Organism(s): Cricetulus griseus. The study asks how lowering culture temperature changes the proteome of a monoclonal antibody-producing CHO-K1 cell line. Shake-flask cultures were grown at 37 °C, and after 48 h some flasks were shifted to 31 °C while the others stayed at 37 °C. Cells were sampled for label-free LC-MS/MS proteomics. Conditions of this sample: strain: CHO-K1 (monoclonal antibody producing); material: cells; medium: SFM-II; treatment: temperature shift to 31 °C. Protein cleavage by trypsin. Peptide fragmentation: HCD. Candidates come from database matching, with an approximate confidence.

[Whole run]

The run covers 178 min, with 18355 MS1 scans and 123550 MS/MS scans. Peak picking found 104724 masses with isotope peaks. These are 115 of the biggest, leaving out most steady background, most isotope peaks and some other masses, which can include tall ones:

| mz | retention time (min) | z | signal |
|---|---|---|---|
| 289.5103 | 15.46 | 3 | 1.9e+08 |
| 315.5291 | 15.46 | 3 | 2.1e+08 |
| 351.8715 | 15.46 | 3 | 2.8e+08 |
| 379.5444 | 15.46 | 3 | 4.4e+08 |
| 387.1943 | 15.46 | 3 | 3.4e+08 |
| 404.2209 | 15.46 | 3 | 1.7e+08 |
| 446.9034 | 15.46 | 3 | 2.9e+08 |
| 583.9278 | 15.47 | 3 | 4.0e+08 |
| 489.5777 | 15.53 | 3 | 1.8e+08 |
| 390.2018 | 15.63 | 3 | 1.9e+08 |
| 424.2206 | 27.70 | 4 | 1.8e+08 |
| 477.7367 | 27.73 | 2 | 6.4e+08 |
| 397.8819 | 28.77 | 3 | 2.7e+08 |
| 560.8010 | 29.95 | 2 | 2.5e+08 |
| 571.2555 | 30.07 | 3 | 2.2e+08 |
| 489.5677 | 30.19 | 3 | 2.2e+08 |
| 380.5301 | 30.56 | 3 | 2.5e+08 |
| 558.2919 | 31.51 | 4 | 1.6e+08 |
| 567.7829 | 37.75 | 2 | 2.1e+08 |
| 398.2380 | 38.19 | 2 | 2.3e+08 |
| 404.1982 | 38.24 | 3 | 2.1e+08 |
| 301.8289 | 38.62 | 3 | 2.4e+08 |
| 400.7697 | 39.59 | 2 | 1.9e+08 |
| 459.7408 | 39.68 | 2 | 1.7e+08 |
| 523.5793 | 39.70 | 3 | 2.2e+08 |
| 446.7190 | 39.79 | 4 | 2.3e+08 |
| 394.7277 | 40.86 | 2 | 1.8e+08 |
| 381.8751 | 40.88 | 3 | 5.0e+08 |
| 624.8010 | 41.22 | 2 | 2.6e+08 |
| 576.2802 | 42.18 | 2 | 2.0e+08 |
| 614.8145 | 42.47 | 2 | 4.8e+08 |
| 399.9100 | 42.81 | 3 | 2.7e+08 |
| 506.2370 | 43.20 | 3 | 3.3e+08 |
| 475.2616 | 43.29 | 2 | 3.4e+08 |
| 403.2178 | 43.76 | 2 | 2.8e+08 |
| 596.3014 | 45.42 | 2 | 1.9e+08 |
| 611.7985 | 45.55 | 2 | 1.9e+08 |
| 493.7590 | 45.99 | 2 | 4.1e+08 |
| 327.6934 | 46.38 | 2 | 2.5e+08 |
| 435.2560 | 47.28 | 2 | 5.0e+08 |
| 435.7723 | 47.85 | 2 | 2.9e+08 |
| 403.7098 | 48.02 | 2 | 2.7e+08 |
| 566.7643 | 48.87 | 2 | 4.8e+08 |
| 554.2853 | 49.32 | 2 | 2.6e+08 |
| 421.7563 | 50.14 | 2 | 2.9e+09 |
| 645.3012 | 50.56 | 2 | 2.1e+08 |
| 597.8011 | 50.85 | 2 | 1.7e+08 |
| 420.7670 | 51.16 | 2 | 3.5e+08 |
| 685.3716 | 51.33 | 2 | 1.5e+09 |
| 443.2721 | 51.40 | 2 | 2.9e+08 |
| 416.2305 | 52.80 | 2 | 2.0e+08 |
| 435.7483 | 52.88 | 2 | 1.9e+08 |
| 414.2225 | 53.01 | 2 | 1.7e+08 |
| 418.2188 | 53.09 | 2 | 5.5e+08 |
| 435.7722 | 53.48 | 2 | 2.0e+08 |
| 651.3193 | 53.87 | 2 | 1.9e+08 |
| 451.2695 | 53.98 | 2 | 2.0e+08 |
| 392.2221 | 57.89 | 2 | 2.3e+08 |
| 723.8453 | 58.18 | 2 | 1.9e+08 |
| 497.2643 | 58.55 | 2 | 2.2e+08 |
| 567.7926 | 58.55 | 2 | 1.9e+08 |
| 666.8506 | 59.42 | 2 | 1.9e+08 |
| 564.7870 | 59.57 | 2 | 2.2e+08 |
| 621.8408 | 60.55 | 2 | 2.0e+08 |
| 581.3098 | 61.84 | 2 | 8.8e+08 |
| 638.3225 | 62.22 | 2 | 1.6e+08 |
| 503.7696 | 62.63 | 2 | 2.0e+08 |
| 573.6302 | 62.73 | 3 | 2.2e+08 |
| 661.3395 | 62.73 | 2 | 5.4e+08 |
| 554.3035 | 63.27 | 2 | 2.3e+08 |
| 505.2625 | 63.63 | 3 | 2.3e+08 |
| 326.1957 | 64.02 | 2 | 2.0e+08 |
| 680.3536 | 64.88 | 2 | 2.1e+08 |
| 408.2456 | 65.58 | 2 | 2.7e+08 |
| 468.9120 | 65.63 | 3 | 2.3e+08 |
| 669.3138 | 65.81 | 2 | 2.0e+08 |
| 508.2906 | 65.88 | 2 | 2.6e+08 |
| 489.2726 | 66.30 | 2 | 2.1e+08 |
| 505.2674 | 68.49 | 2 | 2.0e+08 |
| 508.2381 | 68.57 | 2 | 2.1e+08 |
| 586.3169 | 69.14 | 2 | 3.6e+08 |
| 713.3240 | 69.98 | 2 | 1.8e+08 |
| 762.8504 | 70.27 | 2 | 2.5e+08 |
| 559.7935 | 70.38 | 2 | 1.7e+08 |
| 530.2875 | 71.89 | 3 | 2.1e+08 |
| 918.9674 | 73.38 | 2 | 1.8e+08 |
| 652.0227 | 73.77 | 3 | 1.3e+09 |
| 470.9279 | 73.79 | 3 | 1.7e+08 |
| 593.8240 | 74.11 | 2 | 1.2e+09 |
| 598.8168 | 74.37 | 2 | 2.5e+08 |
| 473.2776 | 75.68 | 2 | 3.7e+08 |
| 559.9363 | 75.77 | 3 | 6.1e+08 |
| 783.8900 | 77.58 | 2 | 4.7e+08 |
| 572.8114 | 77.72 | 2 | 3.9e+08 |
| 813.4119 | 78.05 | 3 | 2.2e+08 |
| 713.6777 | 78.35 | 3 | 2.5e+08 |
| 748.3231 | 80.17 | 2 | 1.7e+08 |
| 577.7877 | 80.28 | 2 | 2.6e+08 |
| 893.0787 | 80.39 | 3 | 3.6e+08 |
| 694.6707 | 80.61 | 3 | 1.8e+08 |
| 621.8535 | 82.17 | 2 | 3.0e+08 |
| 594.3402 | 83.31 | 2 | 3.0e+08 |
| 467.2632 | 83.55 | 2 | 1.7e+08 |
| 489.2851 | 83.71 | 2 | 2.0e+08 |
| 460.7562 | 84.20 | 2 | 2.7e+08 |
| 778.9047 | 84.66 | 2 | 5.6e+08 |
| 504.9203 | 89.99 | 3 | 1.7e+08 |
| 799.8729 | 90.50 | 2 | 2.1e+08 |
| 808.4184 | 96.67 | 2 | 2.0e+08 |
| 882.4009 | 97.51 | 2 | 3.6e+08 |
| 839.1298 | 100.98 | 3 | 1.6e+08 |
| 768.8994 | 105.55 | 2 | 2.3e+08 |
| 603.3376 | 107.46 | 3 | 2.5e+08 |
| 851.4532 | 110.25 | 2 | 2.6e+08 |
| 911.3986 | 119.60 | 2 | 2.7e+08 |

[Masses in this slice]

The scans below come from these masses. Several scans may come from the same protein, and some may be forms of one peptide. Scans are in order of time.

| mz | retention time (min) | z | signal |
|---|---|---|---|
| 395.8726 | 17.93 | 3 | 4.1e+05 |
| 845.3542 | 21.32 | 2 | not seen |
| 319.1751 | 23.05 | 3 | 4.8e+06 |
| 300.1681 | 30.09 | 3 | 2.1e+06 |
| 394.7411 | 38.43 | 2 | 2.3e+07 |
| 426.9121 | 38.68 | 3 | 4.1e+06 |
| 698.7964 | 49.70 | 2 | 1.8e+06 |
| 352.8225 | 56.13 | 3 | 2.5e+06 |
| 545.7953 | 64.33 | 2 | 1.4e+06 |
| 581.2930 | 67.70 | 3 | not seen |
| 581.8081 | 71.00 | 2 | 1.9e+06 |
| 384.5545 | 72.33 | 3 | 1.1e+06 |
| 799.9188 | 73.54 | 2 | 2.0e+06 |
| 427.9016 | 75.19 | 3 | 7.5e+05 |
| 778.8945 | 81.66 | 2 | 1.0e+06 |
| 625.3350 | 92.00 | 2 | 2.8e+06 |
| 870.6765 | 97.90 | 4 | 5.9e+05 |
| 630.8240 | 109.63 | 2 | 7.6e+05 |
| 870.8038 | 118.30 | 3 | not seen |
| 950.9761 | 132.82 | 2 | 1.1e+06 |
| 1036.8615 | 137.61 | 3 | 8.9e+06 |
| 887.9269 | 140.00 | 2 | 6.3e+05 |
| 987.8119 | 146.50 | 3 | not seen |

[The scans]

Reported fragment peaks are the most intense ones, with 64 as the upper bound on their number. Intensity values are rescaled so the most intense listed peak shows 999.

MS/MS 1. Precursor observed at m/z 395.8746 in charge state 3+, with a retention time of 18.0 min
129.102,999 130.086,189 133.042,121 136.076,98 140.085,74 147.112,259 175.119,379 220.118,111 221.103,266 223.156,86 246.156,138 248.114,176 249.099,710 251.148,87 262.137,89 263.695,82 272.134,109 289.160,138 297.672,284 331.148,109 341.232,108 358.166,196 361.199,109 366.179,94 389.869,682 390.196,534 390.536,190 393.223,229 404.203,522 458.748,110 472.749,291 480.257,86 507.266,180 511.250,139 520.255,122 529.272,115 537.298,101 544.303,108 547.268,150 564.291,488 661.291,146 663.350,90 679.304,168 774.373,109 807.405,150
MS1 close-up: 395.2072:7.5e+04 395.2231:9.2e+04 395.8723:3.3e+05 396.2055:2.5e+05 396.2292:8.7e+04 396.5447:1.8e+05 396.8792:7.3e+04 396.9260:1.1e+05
Top candidate: KHEQVGNFAR (confidence 99%)
Protein: Elongin-A (Rpl11, A0A8C2MP66)
Assignments: p-18(3+) 389.869 | p-17(3+) 390.196 | y5 564.291 | y1 175.119 | y3 393.223 | y4 507.266 | y5-17 547.268 | y2 246.156 | y9-18(2+) 520.255 | y9(2+) 529.272 | y6 663.350 | b4(2+) 262.137

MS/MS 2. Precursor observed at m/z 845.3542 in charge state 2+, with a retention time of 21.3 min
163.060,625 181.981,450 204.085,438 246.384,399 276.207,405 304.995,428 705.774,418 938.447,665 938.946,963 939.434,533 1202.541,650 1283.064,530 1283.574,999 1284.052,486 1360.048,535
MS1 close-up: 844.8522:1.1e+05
Top candidate: YQDDFLLDESEC(+57.02)R (confidence 40%)
Protein: Serine/threonine-protein kinase DCLK1 (Dclk1, A0A8C2LTW4), if the peptide is right
Assignments: y10 1283.574

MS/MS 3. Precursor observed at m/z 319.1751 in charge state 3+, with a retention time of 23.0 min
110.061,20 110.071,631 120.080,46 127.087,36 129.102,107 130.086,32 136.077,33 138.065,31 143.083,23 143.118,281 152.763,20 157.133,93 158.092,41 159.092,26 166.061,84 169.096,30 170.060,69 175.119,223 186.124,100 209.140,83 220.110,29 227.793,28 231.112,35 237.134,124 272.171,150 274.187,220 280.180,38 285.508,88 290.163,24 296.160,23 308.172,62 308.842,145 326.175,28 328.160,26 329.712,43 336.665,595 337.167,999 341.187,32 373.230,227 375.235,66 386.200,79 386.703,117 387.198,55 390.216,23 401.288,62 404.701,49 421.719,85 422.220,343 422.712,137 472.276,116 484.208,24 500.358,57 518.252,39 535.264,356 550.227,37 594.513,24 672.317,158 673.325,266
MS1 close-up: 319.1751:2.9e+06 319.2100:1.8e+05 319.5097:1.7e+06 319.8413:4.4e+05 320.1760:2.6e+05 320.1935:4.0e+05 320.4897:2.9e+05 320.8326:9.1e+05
Top candidate: IAVHC(+57.02)TVR (confidence 99%)
Protein: Elongin-A (Rpl11, A0A8C2MP66)
Assignments: Imm-H 110.071 | y5(2+) 336.665 | y4 535.264 | y1 175.119 | y2 274.187 | y5 672.317 | a2 157.133 | y7(2+) 421.719 | y6(2+) 386.200 | y3 375.235 | internal AVH 308.172 | y1-17 158.092

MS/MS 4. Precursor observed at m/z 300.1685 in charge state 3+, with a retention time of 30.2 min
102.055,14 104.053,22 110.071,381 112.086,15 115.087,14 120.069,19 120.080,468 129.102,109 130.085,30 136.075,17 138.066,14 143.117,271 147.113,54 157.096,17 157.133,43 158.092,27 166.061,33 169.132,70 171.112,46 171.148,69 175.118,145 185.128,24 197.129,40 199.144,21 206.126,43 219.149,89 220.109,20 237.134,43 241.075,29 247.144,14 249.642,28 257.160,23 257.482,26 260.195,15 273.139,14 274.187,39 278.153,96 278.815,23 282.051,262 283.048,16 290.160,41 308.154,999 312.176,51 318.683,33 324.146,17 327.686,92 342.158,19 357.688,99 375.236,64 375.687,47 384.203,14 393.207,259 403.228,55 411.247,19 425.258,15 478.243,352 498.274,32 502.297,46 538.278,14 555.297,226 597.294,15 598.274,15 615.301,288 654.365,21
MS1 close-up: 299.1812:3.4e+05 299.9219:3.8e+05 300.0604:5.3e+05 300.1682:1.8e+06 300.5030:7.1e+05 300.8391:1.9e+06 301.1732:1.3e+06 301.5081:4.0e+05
Against scan 3, the neutral mass is about 57.02 Da lighter. The peaks in common include that scan's y1, y2 and y3. Shifted by that mass, divided by the ion's charge: that scan's y4 to 478.243, y5 to 615.301, y5(2+) to 308.154, y6(2+) to 357.688, y7(2+) to 393.207.
Top candidate: IAVHCTVR (confidence 99%)
Protein: Elongin-A (Rpl11, A0A8C2MP66)
Assignments: y5(2+) 308.154 | Imm-H 110.071 | y4 478.243 | y5 615.301 | internal AV-28 143.117 | y7(2+) 393.207 | y1 175.118 | y6(2+) 357.688 | y3 375.236 | internal AV 171.112 | a2 157.133 | internal VH 237.134 | y2 274.187 | internal HC 241.075 | y1-17 158.092 | b2 185.128 | y2-17 257.160 | y5-17 598.274 | y5-18 597.294 | Imm-R-17 112.086 | y7-18(2+) 384.203

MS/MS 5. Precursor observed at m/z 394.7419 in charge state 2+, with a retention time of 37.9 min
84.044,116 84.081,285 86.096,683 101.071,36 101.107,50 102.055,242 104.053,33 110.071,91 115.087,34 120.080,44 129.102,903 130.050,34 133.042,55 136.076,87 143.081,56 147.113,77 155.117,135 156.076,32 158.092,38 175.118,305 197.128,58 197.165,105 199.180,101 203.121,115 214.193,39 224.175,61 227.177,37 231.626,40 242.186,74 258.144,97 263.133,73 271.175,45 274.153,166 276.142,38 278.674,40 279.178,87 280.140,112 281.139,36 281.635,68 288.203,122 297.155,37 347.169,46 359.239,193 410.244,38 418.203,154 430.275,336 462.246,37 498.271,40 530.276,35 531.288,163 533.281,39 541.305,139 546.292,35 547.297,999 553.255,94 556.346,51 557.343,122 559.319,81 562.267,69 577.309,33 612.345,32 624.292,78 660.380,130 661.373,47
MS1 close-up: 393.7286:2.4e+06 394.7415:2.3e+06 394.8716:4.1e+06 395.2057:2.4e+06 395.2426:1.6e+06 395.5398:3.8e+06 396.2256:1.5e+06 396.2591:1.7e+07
Top candidate: KVMAAIR (confidence 98%)
Protein: Protein FAM179A (I79_002001, G3GW84)
Assignments: Imm-L/I 86.096 | y4 430.275 | y1 175.118 | Imm-K-17 84.081 | y3 359.239 | y6 660.380 | y2 288.203 | a1 101.107 | y2-17 271.175 | y1-17 158.092 | Imm-M 104.053

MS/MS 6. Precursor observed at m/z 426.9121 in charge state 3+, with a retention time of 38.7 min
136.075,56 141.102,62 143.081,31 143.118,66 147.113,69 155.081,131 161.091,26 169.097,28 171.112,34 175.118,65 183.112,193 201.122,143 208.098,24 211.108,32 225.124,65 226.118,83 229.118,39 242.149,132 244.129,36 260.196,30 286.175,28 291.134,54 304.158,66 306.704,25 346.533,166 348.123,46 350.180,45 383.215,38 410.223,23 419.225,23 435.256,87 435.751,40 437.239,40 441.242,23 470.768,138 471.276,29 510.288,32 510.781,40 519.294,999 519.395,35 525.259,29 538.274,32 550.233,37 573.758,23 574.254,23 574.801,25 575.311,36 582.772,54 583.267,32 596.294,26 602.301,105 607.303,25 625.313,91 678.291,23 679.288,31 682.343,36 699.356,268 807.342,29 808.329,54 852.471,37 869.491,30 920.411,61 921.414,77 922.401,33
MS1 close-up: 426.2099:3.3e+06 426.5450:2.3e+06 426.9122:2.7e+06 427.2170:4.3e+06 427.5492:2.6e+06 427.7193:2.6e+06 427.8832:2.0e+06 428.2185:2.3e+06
Top candidate: LQPAGAEAIRPR (confidence 90%)
Protein: Elongin-A (Rpl11, A0A8C2MP66)
Assignments: y10(2+) 519.294 | y10(3+) 346.533 | y9(2+) 470.768 | b2 242.149 | internal PAG 226.118 | b2-17 225.124 | y1 175.118 | y10-17(2+) 510.781 | y8-17 852.471 | y10-18(2+) 510.288 | y8 869.491 | y5(2+) 306.704

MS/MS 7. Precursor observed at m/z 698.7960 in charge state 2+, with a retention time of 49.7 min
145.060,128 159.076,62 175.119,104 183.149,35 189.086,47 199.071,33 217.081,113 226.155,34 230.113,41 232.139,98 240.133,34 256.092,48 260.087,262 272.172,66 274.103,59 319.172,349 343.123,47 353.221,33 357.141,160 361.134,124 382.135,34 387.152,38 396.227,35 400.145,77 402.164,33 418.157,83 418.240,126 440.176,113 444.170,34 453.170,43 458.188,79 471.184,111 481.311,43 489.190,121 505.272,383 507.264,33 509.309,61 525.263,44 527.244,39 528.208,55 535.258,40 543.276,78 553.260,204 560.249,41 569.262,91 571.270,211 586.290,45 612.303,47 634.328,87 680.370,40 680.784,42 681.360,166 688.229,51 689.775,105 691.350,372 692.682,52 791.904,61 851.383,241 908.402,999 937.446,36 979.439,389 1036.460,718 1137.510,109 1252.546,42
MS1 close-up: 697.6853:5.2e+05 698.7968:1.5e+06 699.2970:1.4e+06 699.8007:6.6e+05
Top candidate: SGDTGAGC(+57.02)WSVSGR (confidence 99%)
Protein: Tripeptidyl-peptidase 1 (Tpp1, A0A9J7JBR7)
Assignments: y8 908.402 | y10 1036.460 | y9 979.439 | y5 505.272 | y6 691.350 | y3 319.172 | b3 260.087 | y7 851.383 | b2 145.060 | y4 418.240 | b4 361.134 | b6 489.190 | internal DT 217.081 | b6-18 471.184 | y11 1137.510 | y1 175.119 | y2 232.139 | y11(2+) 569.262 | b5 418.157 | b5-18 400.145 | internal TG 159.076 | internal GDT 274.103 | b7-18 528.208 | b8-18 688.229 | internal GDT-18 256.092 | b4-18 343.123 | internal DT-28 189.086 | y12 1252.546 | y11-18(2+) 560.249 | internal TGA 230.113 | internal DT-18 199.071

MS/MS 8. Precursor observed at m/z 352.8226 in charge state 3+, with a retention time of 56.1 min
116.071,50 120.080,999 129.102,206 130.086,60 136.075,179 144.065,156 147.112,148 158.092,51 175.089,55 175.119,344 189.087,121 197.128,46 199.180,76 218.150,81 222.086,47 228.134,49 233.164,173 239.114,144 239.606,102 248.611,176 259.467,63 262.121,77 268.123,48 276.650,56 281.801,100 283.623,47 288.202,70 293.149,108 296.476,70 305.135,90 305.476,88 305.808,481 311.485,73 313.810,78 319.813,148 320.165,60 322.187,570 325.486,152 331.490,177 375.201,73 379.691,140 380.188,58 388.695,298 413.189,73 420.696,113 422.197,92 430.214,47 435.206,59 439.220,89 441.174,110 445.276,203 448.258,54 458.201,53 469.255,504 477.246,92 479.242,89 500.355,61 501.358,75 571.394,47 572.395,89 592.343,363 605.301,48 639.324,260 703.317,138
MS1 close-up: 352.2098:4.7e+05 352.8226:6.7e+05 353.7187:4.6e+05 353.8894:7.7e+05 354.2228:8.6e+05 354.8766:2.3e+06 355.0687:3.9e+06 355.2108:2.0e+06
Top candidate: DTHSM(+15.99)FFR (confidence 99%)
Protein: Dolichyl-diphosphooligosaccharide--protein glycosyltransferase 48 kDa subunit (Ddost, G3H9T1)
Assignments: Imm-F 120.080 | y2 322.187 | y3 469.255 | y1 175.119 | y6-64(2+) 388.695 | y5-64 639.324 | p-64(3+) 331.490 | y5 703.317 | a2 189.087 | y6(2+) 420.696 | b4 441.174 | y1-17 158.092

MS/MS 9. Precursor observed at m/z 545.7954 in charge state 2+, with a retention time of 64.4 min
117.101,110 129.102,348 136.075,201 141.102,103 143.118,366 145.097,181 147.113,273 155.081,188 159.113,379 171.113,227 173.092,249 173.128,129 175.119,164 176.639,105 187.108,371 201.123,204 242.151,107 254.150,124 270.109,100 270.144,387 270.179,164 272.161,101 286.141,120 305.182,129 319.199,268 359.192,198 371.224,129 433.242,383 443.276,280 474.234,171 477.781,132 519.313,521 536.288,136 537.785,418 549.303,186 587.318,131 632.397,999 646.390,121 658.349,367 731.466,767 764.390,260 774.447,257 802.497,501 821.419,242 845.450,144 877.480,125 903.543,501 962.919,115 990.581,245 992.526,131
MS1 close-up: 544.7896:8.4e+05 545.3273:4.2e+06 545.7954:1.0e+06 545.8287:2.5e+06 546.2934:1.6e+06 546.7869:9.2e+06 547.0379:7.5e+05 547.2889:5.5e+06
Top candidate: GIVYAISPDR (confidence 99%)
Protein: Serine/threonine-protein kinase DCLK1 (Dclk1, A0A8C2LTW4)
Assignments: b4 433.242 | y6 658.349 | a2 143.118 | y7 821.419 | b2 171.113 | Imm-Y 136.075 | y4 474.234 | b3 270.179 | y1 175.119 | y5 587.318
Apparently also in the isolation window: VSTAVLSITAK, 2+, precursor 545.33. Ions: y1 147.113 | b2 187.108 | y3 319.199 | b4 359.192 | y5 519.313 | y6 632.397 | y7 731.466 | y10 990.581

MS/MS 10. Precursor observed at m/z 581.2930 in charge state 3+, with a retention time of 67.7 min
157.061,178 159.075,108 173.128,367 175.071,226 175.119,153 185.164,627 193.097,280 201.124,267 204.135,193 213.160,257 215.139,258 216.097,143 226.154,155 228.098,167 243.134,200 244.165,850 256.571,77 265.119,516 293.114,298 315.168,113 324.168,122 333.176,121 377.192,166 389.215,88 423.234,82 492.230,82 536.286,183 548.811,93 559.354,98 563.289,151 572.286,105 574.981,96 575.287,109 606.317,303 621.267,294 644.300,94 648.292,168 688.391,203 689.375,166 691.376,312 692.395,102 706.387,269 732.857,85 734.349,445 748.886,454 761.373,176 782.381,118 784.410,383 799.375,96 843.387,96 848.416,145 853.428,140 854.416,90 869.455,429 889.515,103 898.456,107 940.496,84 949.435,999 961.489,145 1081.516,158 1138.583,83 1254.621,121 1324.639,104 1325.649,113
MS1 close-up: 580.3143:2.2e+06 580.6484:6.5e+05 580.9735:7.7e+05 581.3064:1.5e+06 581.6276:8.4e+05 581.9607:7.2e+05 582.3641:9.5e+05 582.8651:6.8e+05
Top candidate: SSADGLDSGRGPGDLLPK (confidence 90%)
Protein: Elongin-A (Rpl11, A0A8C2MP66)
Assignments: y2 244.165 | y15(2+) 748.886 | y16(2+) 784.410 | y14(2+) 691.376 | y12(2+) 606.317 | b2 175.071 | b2-18 157.061 | b3-18 228.098 | y2-18 226.154 | p-18(3+) 575.287 | y11(2+) 548.811
Apparently also in the isolation window: VSHVSTGGGASLELLEGK, 3+, precursor 580.97. Ions: y2 204.135 | b3 324.168 | y3 333.176 | b4 423.234 | y6 688.391 | b9 782.381

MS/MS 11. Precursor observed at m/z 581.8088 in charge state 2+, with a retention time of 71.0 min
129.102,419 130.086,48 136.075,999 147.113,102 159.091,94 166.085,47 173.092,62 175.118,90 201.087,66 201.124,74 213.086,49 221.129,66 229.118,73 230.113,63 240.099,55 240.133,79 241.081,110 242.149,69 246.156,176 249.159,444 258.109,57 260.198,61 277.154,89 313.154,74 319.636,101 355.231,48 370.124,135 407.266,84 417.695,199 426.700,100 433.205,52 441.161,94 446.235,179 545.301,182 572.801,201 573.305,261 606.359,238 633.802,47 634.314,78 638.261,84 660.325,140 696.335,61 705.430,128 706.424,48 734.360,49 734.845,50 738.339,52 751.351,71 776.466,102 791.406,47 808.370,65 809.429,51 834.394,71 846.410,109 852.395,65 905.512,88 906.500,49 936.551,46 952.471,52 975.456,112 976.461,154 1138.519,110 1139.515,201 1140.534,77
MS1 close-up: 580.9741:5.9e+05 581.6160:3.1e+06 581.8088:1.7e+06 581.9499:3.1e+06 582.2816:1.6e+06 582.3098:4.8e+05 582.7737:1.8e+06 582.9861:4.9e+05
Top candidate: QEEAVAQFLK (confidence 99%)
Protein: Tripeptidyl-peptidase 1 (Tpp1, A0A9J7JBR7)
Assignments: y1-18 129.102 | p-18(2+) 13C 573.305 | y5 606.359 | p-18(2+) 572.801 | b3-17 370.124 | y6 705.430 | b2-17 241.081 | y1 147.113 | y7 776.466 | b4-17 441.161 | y8 905.512 | y3 407.266 | internal AVA 242.149 | a2 230.113 | y2 260.198 | b2 258.109 | b2-18 240.099 | b7-18 738.339 | y1-17 130.086

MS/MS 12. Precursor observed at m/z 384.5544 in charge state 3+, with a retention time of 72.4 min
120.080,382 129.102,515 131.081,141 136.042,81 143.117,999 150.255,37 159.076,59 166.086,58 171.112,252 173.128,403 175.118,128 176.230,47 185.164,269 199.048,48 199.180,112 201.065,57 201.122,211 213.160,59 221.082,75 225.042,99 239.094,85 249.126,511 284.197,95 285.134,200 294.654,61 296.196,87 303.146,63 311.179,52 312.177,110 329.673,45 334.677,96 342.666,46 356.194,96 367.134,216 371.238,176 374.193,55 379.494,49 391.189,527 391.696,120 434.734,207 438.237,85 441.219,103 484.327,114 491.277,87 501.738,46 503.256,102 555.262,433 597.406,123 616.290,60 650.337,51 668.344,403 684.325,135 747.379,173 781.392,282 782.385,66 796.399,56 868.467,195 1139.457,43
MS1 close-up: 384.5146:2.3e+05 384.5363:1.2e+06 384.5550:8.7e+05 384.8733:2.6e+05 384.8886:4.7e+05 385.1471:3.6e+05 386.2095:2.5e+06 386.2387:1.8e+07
Top candidate: GILSLINEHR (confidence 99%)
Protein: Tripeptidyl-peptidase 1 (Tpp1, A0A9J7JBR7)
Assignments: a2 143.117 | y4 555.262 | y5 668.344 | b2 171.112 | y7(2+) 434.734 | y7 868.467 | y1 175.118 | y2 312.177 | y3 441.219 | y5(2+) 334.677 | b3 284.197 | y8(2+) 491.277 | y5-18 650.337

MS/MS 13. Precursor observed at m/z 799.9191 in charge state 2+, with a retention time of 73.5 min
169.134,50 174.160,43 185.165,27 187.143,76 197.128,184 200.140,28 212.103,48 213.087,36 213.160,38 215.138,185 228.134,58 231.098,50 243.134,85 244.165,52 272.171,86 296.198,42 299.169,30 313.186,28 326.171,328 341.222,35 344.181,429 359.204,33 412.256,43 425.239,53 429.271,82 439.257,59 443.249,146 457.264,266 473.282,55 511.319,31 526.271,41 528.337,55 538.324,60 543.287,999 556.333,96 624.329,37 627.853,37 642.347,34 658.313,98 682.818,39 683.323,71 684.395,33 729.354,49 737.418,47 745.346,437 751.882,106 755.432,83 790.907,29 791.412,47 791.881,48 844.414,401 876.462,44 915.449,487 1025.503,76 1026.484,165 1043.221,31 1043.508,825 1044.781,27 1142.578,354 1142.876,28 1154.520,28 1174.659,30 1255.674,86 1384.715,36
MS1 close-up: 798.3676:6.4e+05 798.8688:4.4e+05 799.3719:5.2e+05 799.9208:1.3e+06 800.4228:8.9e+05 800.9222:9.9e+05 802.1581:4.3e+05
Top candidate: LTELVQAVSDPSSPR (confidence 99%)
Protein: Tripeptidyl-peptidase 1 (Tpp1, A0A9J7JBR7)
Assignments: y5 543.287 | y10 1043.508 | y9 915.449 | y7 745.346 | b3 344.181 | y8 844.414 | y11 1142.578 | b3-18 326.171 | b4 457.264 | b2 215.138 | b2-18 197.128 | y10-17 1026.484 | internal TELV 443.249 | y6 658.313 | b5 556.333 | y2 272.171 | internal EL 243.134 | b7 755.432 | a4 429.271 | y10-18 1025.503 | a2 187.143 | b5-18 538.324 | b4-18 439.257 | internal VQ 228.134 | a5 528.337 | internal TE 231.098 | p-17(2+) 791.412 | b7-18 737.418 | internal LVQA 412.256 | internal LV 213.160 | y13 1384.715 | internal DP 213.087 | b6 684.395 | y3 359.204 | internal VQA 299.169 | internal VQ-28 200.140 | internal LV-28 185.165

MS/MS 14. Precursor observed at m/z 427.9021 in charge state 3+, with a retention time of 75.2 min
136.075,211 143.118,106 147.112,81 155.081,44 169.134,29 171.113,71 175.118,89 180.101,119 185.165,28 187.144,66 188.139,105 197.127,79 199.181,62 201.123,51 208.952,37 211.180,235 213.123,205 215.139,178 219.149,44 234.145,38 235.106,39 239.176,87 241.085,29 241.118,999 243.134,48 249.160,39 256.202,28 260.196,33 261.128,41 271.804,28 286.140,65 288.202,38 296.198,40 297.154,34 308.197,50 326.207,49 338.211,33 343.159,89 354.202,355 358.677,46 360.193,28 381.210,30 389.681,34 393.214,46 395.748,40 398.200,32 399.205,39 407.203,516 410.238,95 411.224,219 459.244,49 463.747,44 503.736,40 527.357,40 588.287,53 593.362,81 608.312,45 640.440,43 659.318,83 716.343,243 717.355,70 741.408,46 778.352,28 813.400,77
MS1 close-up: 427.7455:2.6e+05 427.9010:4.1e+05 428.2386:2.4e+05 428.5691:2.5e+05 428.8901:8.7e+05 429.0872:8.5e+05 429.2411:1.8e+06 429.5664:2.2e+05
Top candidate: ELLLPGAEFHR (confidence 99%)
Protein: Tripeptidyl-peptidase 1 (Tpp1, A0A9J7JBR7)
Assignments: y7(2+) 407.203 | y6 716.343 | a2 215.139 | y1 175.118 | y5 659.318 | y7 813.400 | y4 588.287 | y3 459.244 | b2 243.134 | y6(2+) 358.677 | y8(2+) 463.747 | b3-18 338.211 | y7-18(2+) 398.200

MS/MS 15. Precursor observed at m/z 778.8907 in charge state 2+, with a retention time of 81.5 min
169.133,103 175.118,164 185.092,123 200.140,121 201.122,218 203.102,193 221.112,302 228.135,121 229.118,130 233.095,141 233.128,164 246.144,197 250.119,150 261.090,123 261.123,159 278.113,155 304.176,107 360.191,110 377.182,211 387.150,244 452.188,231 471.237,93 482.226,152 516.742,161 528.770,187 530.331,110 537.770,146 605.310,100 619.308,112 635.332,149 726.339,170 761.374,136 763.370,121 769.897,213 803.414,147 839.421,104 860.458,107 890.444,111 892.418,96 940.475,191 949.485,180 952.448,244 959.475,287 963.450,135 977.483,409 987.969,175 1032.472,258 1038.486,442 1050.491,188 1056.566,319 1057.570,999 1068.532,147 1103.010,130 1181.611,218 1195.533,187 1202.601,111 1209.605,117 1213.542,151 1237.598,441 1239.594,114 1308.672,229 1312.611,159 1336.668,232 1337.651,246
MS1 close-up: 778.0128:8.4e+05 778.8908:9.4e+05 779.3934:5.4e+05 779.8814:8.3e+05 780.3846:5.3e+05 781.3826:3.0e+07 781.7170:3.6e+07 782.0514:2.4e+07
Top candidate: FRPSFPASSPYVTT (confidence 99%)
Protein: Tripeptidyl-peptidase 1 (Tpp1, A0A9J7JBR7)
Assignments: b11 1237.598 | b9 977.483 | y2 221.112 | b9-18 959.475 | b12 1336.668 | a12 1308.672 | y2-18 203.102 | b10-18(2+) 528.770 | a9 949.485 | b5 635.332 | b7 803.414 | b10(2+) 537.770 | a11 1209.605 | b11(2+) 619.308 | b8 890.444 | internal PYV 360.191 | b2 304.176 | b4-17 471.237

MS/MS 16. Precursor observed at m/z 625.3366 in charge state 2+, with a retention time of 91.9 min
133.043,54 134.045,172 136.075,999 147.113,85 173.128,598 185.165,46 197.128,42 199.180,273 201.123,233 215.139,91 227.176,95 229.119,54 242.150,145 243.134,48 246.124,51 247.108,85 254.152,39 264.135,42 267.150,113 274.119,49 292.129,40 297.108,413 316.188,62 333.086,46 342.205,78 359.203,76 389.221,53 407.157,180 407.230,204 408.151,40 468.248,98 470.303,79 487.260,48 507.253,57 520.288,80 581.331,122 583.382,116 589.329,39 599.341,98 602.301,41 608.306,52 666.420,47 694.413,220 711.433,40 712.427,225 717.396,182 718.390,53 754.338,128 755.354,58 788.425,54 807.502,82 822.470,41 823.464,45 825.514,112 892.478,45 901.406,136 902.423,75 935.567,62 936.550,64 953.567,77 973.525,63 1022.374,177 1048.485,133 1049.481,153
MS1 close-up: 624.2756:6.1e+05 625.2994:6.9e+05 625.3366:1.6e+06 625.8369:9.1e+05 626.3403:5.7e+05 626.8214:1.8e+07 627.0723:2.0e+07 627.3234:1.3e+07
Top candidate: EIKDILIQYD (confidence 99%)
Protein: Small ribosomal subunit protein uS9 (H671_21736, A0A061HWF5)
Assignments: Imm-Y 136.075 | y2 297.108 | internal IL-28 199.180 | internal DI-28 201.123 | b6 712.427 | b6-18 694.413 | y3-18 407.157 | y1 134.045 | internal IQ 242.150 | b5-18 581.331 | b7 825.514 | b4-18 468.248 | b5 599.341 | internal IL 227.176 | a2 215.139 | b7-18 807.502 | internal DIL 342.205 | b8 953.567 | internal DI 229.119 | b2 243.134 | internal QY-28 264.135 | internal QY 292.129

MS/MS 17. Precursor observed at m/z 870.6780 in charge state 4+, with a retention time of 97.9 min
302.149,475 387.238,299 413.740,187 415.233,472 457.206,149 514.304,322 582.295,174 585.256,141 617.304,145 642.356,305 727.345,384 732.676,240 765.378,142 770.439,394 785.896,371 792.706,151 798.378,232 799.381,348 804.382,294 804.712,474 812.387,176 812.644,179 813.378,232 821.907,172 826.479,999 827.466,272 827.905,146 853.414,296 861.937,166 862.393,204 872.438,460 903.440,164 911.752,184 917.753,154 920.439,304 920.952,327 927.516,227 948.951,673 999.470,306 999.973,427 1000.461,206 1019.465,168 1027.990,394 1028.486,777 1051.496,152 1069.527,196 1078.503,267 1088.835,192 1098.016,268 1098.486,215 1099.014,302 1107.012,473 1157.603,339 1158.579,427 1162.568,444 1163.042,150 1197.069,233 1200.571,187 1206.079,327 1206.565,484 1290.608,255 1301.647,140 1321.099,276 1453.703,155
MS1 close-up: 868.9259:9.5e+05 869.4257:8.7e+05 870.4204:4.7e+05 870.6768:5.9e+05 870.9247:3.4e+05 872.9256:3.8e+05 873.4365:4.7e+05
Top candidate: VVPGFIVQGGDPTGTGTGGESIYGAPFKDEFHSR (confidence 90%)
Protein: Spliceosome-associated protein CWC27 homolog (Cwc27, G3HXI0)
Assignments: y19(2+) 13C 1028.486 | y17(2+) 948.951 | internal PGF 302.149 | y23(3+) 13C 804.712 | y21(2+) 1107.012 | internal PGFI 415.233 | y9 1162.568 | y18(2+) 13C 999.973 | y19(2+) 1027.990 | y12(2+) 727.345 | y23(2+) 1206.079 | internal PGFIV 514.304 | y18(2+) 999.470 | y16(2+) 920.439 | y23(3+) 804.382 | y21-18(2+) 1098.016 | y20(2+) 1078.503 | y11 1290.608 | y23-18(2+) 1197.069 | y21-17(2+) 1098.486 | y19-17(2+) 1019.465 | y12 1453.703 | y10(2+) 617.304

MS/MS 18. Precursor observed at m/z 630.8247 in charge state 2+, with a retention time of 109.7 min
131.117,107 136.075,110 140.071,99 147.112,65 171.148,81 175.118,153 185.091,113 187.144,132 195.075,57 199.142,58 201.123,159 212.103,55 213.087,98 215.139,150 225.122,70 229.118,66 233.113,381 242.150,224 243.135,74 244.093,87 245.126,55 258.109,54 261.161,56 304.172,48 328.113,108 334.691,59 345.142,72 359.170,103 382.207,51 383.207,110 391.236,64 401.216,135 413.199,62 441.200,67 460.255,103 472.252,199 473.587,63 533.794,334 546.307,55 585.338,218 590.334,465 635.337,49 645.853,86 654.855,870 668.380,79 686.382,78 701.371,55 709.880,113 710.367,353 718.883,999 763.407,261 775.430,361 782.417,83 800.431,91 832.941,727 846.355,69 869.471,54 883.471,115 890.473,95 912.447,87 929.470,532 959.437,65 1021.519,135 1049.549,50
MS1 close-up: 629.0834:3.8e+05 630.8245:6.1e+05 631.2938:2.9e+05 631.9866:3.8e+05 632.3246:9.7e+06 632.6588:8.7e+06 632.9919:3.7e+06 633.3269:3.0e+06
Top candidate: NPFLITNEVVD (confidence 99%)
Protein: Tripeptidyl-peptidase 1 (Tpp1, A0A9J7JBR7)
Assignments: b8 929.470 | y2 233.113 | b5 585.338 | b4 472.252 | b3 359.170 | b7 800.431 | b8-17 912.447 | b7-18 782.417 | b6-18 668.380 | b6 686.382 | b2-17 195.075 | b2 212.103 | y9 1049.549

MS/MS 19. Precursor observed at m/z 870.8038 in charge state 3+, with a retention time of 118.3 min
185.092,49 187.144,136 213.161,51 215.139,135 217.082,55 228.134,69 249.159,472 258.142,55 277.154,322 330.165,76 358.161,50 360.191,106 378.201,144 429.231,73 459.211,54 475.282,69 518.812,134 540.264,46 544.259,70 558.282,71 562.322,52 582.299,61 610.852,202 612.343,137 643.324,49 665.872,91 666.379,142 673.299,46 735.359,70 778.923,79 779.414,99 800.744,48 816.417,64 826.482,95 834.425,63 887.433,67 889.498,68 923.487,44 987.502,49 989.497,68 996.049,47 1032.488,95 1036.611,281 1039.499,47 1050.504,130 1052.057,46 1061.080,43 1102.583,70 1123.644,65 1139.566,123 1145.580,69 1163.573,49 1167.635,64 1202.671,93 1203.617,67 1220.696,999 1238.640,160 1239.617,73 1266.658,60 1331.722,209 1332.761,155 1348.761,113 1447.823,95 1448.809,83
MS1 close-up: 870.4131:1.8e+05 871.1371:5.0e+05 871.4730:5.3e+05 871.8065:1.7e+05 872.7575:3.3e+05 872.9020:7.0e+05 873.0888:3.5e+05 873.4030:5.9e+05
Top candidate: YLTLEDVSELVQPSPLTLHTVQK (confidence 99%)
Protein: Tripeptidyl-peptidase 1 (Tpp1, A0A9J7JBR7)
Assignments: y11 1220.696 | a2 249.159 | b2 277.154 | y9 1036.611 | y12-17 1331.722 | y11(2+) 610.852 | b3 378.201 | y12-17(2+) 666.379 | y5 612.343 | internal LT-28 187.144 | internal LT 215.139 | y9(2+) 518.812 | b9 1050.504 | y12 1348.761 | b3-18 360.191 | y7 826.482 | y13 1447.823 | b9-18 1032.488 | y11-18 1202.671 | y12-18(2+) 665.872 | internal SEL 330.165 | internal VSEL 429.231 | b6 735.359 | internal VQ 228.134 | y4 475.282 | b10-18 1145.580 | y10 1123.644 | y21(2+) 1167.635 | b7-18 816.417 | b7 834.425 | y2-17 258.142 | internal SE 217.082 | internal TLED 459.211 | y10(2+) 562.322 | internal LV 213.161 | internal LED 358.161 | internal PS 185.092 | b10 1163.573 | y18(2+) 996.049 | y19-17(2+) 1052.057

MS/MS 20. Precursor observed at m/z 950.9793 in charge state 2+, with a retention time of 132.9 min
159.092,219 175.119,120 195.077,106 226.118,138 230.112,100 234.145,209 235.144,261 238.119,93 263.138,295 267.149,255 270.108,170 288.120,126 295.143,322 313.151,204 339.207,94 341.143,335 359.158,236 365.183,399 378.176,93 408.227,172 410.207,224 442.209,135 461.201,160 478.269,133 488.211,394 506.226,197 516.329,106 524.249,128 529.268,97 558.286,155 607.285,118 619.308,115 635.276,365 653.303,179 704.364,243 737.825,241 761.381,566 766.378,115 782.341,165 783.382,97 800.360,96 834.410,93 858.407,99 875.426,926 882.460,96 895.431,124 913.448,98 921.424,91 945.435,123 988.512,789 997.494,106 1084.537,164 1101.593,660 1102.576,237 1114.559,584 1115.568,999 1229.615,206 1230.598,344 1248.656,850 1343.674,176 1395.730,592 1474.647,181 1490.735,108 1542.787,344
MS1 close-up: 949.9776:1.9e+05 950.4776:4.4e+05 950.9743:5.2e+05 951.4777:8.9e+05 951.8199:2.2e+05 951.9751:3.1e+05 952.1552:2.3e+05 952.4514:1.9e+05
Top candidate: ETGAFFFLINGPEIMSK (confidence 99%)
Protein: Transitional endoplasmic reticulum ATPase (Vcp, A0A8C2N386)
Assignments: y8 875.426 | y11 1248.656 | y9 988.512 | y10 1101.593 | y12 1395.730 | y7 761.381 | y3 365.183 | b5-18 488.211 | b6-18 635.276 | y13 1542.787 | b4-18 341.143 | internal FF 295.143 | internal FF-28 267.149 | y6 704.364 | b4 359.158 | y2 234.145 | b5 506.226 | b6 653.303 | internal FFL 408.227 | b3-18 270.108 | b7-18 782.341 | internal FFF 442.209 | y4 478.269 | b3 288.120 | b8-18 895.431 | internal TGA 230.112 | y8-17 858.407 | b8 913.448 | b7 800.360

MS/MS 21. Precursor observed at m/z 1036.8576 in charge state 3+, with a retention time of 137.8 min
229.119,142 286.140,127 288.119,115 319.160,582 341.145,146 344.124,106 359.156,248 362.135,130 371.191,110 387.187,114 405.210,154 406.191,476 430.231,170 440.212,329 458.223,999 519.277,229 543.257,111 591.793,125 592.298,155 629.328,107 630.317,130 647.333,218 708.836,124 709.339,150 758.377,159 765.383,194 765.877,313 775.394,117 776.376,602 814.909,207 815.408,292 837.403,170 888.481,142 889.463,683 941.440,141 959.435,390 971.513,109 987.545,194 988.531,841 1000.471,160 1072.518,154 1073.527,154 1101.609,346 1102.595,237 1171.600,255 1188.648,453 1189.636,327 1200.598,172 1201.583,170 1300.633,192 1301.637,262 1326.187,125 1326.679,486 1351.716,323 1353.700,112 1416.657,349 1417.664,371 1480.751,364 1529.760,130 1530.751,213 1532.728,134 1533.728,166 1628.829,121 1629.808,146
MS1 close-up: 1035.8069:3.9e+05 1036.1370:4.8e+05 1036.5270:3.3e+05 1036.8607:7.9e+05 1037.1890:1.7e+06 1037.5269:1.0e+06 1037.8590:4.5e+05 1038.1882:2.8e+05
Top candidate: VGETAPPNAYTVTDLVEYSIVIEQLSN(+0.98)GK (confidence 95%)
Protein: Dolichyl-diphosphooligosaccharide--protein glycosyltransferase 48 kDa subunit (Ddost, G3H9T1)
Assignments: b5 458.223 | y9 988.531 | y8 889.463 | y7 776.376 | y3 319.160 | y4 406.191 | y11 1188.648 | b14 13C 1417.664 | y13 1480.751 | b14 1416.657 | y10 1101.609 | b5-18 440.212 | y12 1351.716 | b13 1301.637 | y11-17 1171.600 | internal GETA 359.156 | y5 519.277 | y6 647.333 | b15 13C 1530.751 | b12 1200.598 | a5 430.231 | b9 837.403 | b10 1000.471 | y7-18 758.377 | internal DL 229.119 | y6-17 630.317 | b15 1529.760 | b3 286.140 | y24(2+) 1326.187 | b16 1628.829 | internal GET 288.119 | b4 387.187 | internal PPNAY 543.257 | internal IEQ 371.191 | y9-17 971.513 | y6-18 629.328

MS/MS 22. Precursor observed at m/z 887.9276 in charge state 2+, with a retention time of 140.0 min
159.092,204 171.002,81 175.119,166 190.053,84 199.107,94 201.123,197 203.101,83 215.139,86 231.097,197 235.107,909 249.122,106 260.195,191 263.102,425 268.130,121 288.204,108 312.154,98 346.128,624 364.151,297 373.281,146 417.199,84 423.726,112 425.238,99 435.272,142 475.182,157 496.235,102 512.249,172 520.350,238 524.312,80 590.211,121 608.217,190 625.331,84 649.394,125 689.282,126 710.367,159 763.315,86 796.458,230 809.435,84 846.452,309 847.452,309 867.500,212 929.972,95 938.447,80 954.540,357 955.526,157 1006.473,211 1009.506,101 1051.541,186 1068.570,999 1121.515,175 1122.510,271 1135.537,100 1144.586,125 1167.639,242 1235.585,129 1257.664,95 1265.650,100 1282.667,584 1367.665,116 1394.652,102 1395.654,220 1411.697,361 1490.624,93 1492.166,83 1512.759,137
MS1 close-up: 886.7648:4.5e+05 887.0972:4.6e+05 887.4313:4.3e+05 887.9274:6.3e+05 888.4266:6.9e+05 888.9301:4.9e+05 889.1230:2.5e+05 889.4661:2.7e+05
Top candidate: DFTEDVNSAFEFLLK (confidence 99%)
Protein: Mediator of RNA polymerase II transcription subunit 24 (Med24, A0A8C2M7R5)
Assignments: y9 1068.570 | a2 235.107 | y11 1282.667 | b2 263.102 | y12 1411.697 | y8 954.540 | b3 364.151 | y10 1167.639 | y4 520.350 | y6 796.458 | y7 867.500 | internal TE 231.097 | y2 260.195 | b5 608.217 | y9-17 1051.541 | b4-18 475.182 | y3 373.281 | y13 1512.759 | b6-18 689.282 | y5 649.394 | b5-18 590.211 | internal FT 249.122 | y11-17 1265.650 | internal TE-28 203.101

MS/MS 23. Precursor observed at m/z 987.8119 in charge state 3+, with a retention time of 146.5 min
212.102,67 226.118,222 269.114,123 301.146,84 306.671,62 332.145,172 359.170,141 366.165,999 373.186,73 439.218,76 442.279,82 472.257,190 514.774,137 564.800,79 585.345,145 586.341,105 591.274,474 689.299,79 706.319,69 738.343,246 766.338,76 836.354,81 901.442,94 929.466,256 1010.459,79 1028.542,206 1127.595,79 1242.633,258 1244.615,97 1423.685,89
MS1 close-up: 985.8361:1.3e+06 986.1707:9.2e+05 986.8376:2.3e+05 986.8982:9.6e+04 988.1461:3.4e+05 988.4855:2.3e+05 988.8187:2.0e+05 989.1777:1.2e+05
Compared with scan 18, this peptide measures about 1700.78 Da heavier. The peaks in common include that scan's b2, b3, b4, b5 and b8.
Top candidate: NPFLITNEVVDYISGGGFSNVFPQPSY (confidence 90%)
Protein: Tripeptidyl-peptidase 1 (Tpp1, A0A9J7JBR7)
Assignments: y3 366.165 | y5 591.274 | b11 1242.633 | b8 929.466 | y6 738.343 | internal PQ 226.118 | b9 1028.542 | b4 472.257 | b5 585.345 | b3 359.170 | y2 269.114 | b10 1127.595 | internal FPQ 373.186 | b2 212.102

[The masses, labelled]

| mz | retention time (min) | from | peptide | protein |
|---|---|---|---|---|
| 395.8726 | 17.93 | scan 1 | KHEQVGNFAR | Rpl11 |
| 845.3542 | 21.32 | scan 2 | YQDDFLLDESEC(+57.02)R (only a guess) | Dclk1, if the peptide is right |
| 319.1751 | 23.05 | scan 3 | IAVHC(+57.02)TVR | Rpl11 |
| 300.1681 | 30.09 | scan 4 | IAVHCTVR | Rpl11 |
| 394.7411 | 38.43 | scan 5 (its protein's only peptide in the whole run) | KVMAAIR | Protein FAM179A (G3GW84) (rests on one peptide) |
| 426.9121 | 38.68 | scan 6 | LQPAGAEAIRPR | Rpl11 |
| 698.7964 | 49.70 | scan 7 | SGDTGAGC(+57.02)WSVSGR | Tpp1 |
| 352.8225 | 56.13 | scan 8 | DTHSM(+15.99)FFR | Ddost |
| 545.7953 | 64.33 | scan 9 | GIVYAISPDR | Dclk1 |
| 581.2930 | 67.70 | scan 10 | SSADGLDSGRGPGDLLPK | Rpl11 |
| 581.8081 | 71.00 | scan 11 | QEEAVAQFLK | Tpp1 |
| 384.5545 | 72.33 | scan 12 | GILSLINEHR | Tpp1 |
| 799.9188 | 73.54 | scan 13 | LTELVQAVSDPSSPR | Tpp1 |
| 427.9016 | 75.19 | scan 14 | ELLLPGAEFHR | Tpp1 |
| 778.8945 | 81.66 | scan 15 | FRPSFPASSPYVTT | Tpp1 |
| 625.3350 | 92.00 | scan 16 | EIKDILIQYD | Small ribosomal subunit protein uS9 (A0A061HWF5) |
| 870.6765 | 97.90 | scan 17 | VVPGFIVQGGDPTGTGTGGESIYGAPFKDEFHSR | Cwc27 |
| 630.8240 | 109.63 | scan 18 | NPFLITNEVVD | Tpp1 |
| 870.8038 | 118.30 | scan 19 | YLTLEDVSELVQPSPLTLHTVQK | Tpp1 |
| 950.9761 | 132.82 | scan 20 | ETGAFFFLINGPEIMSK | Vcp |
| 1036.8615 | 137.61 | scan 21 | VGETAPPNAYTVTDLVEYSIVIEQLSN(+0.98)GK | Ddost |
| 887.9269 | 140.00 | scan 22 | DFTEDVNSAFEFLLK | Med24 |
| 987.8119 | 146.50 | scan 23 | NPFLITNEVVDYISGGGFSNVFPQPSY | Tpp1 |

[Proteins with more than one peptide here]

- Scans 1, 3, 4, 6 and 10: 4 peptides of Elongin-A (Rpl11, A0A8C2MP66). These scans cover residues 68-75, 164-173, 448-465 and 570-581 of its 882 residues.
- Scans 7, 11, 12, 13, 14, 15, 18, 19 and 23: 9 peptides of Tripeptidyl-peptidase 1 (Tpp1, A0A9J7JBR7). These scans cover residues 70-84, 88-110, 139-149, 367-380, 383-396, 404-440 and 492-501 of its 572 residues.
- Scans 8 and 21: 2 peptides of Dolichyl-diphosphooligosaccharide--protein glycosyltransferase 48 kDa subunit (Ddost, G3H9T1). These scans cover residues 43-50 and 301-329 of its 441 residues.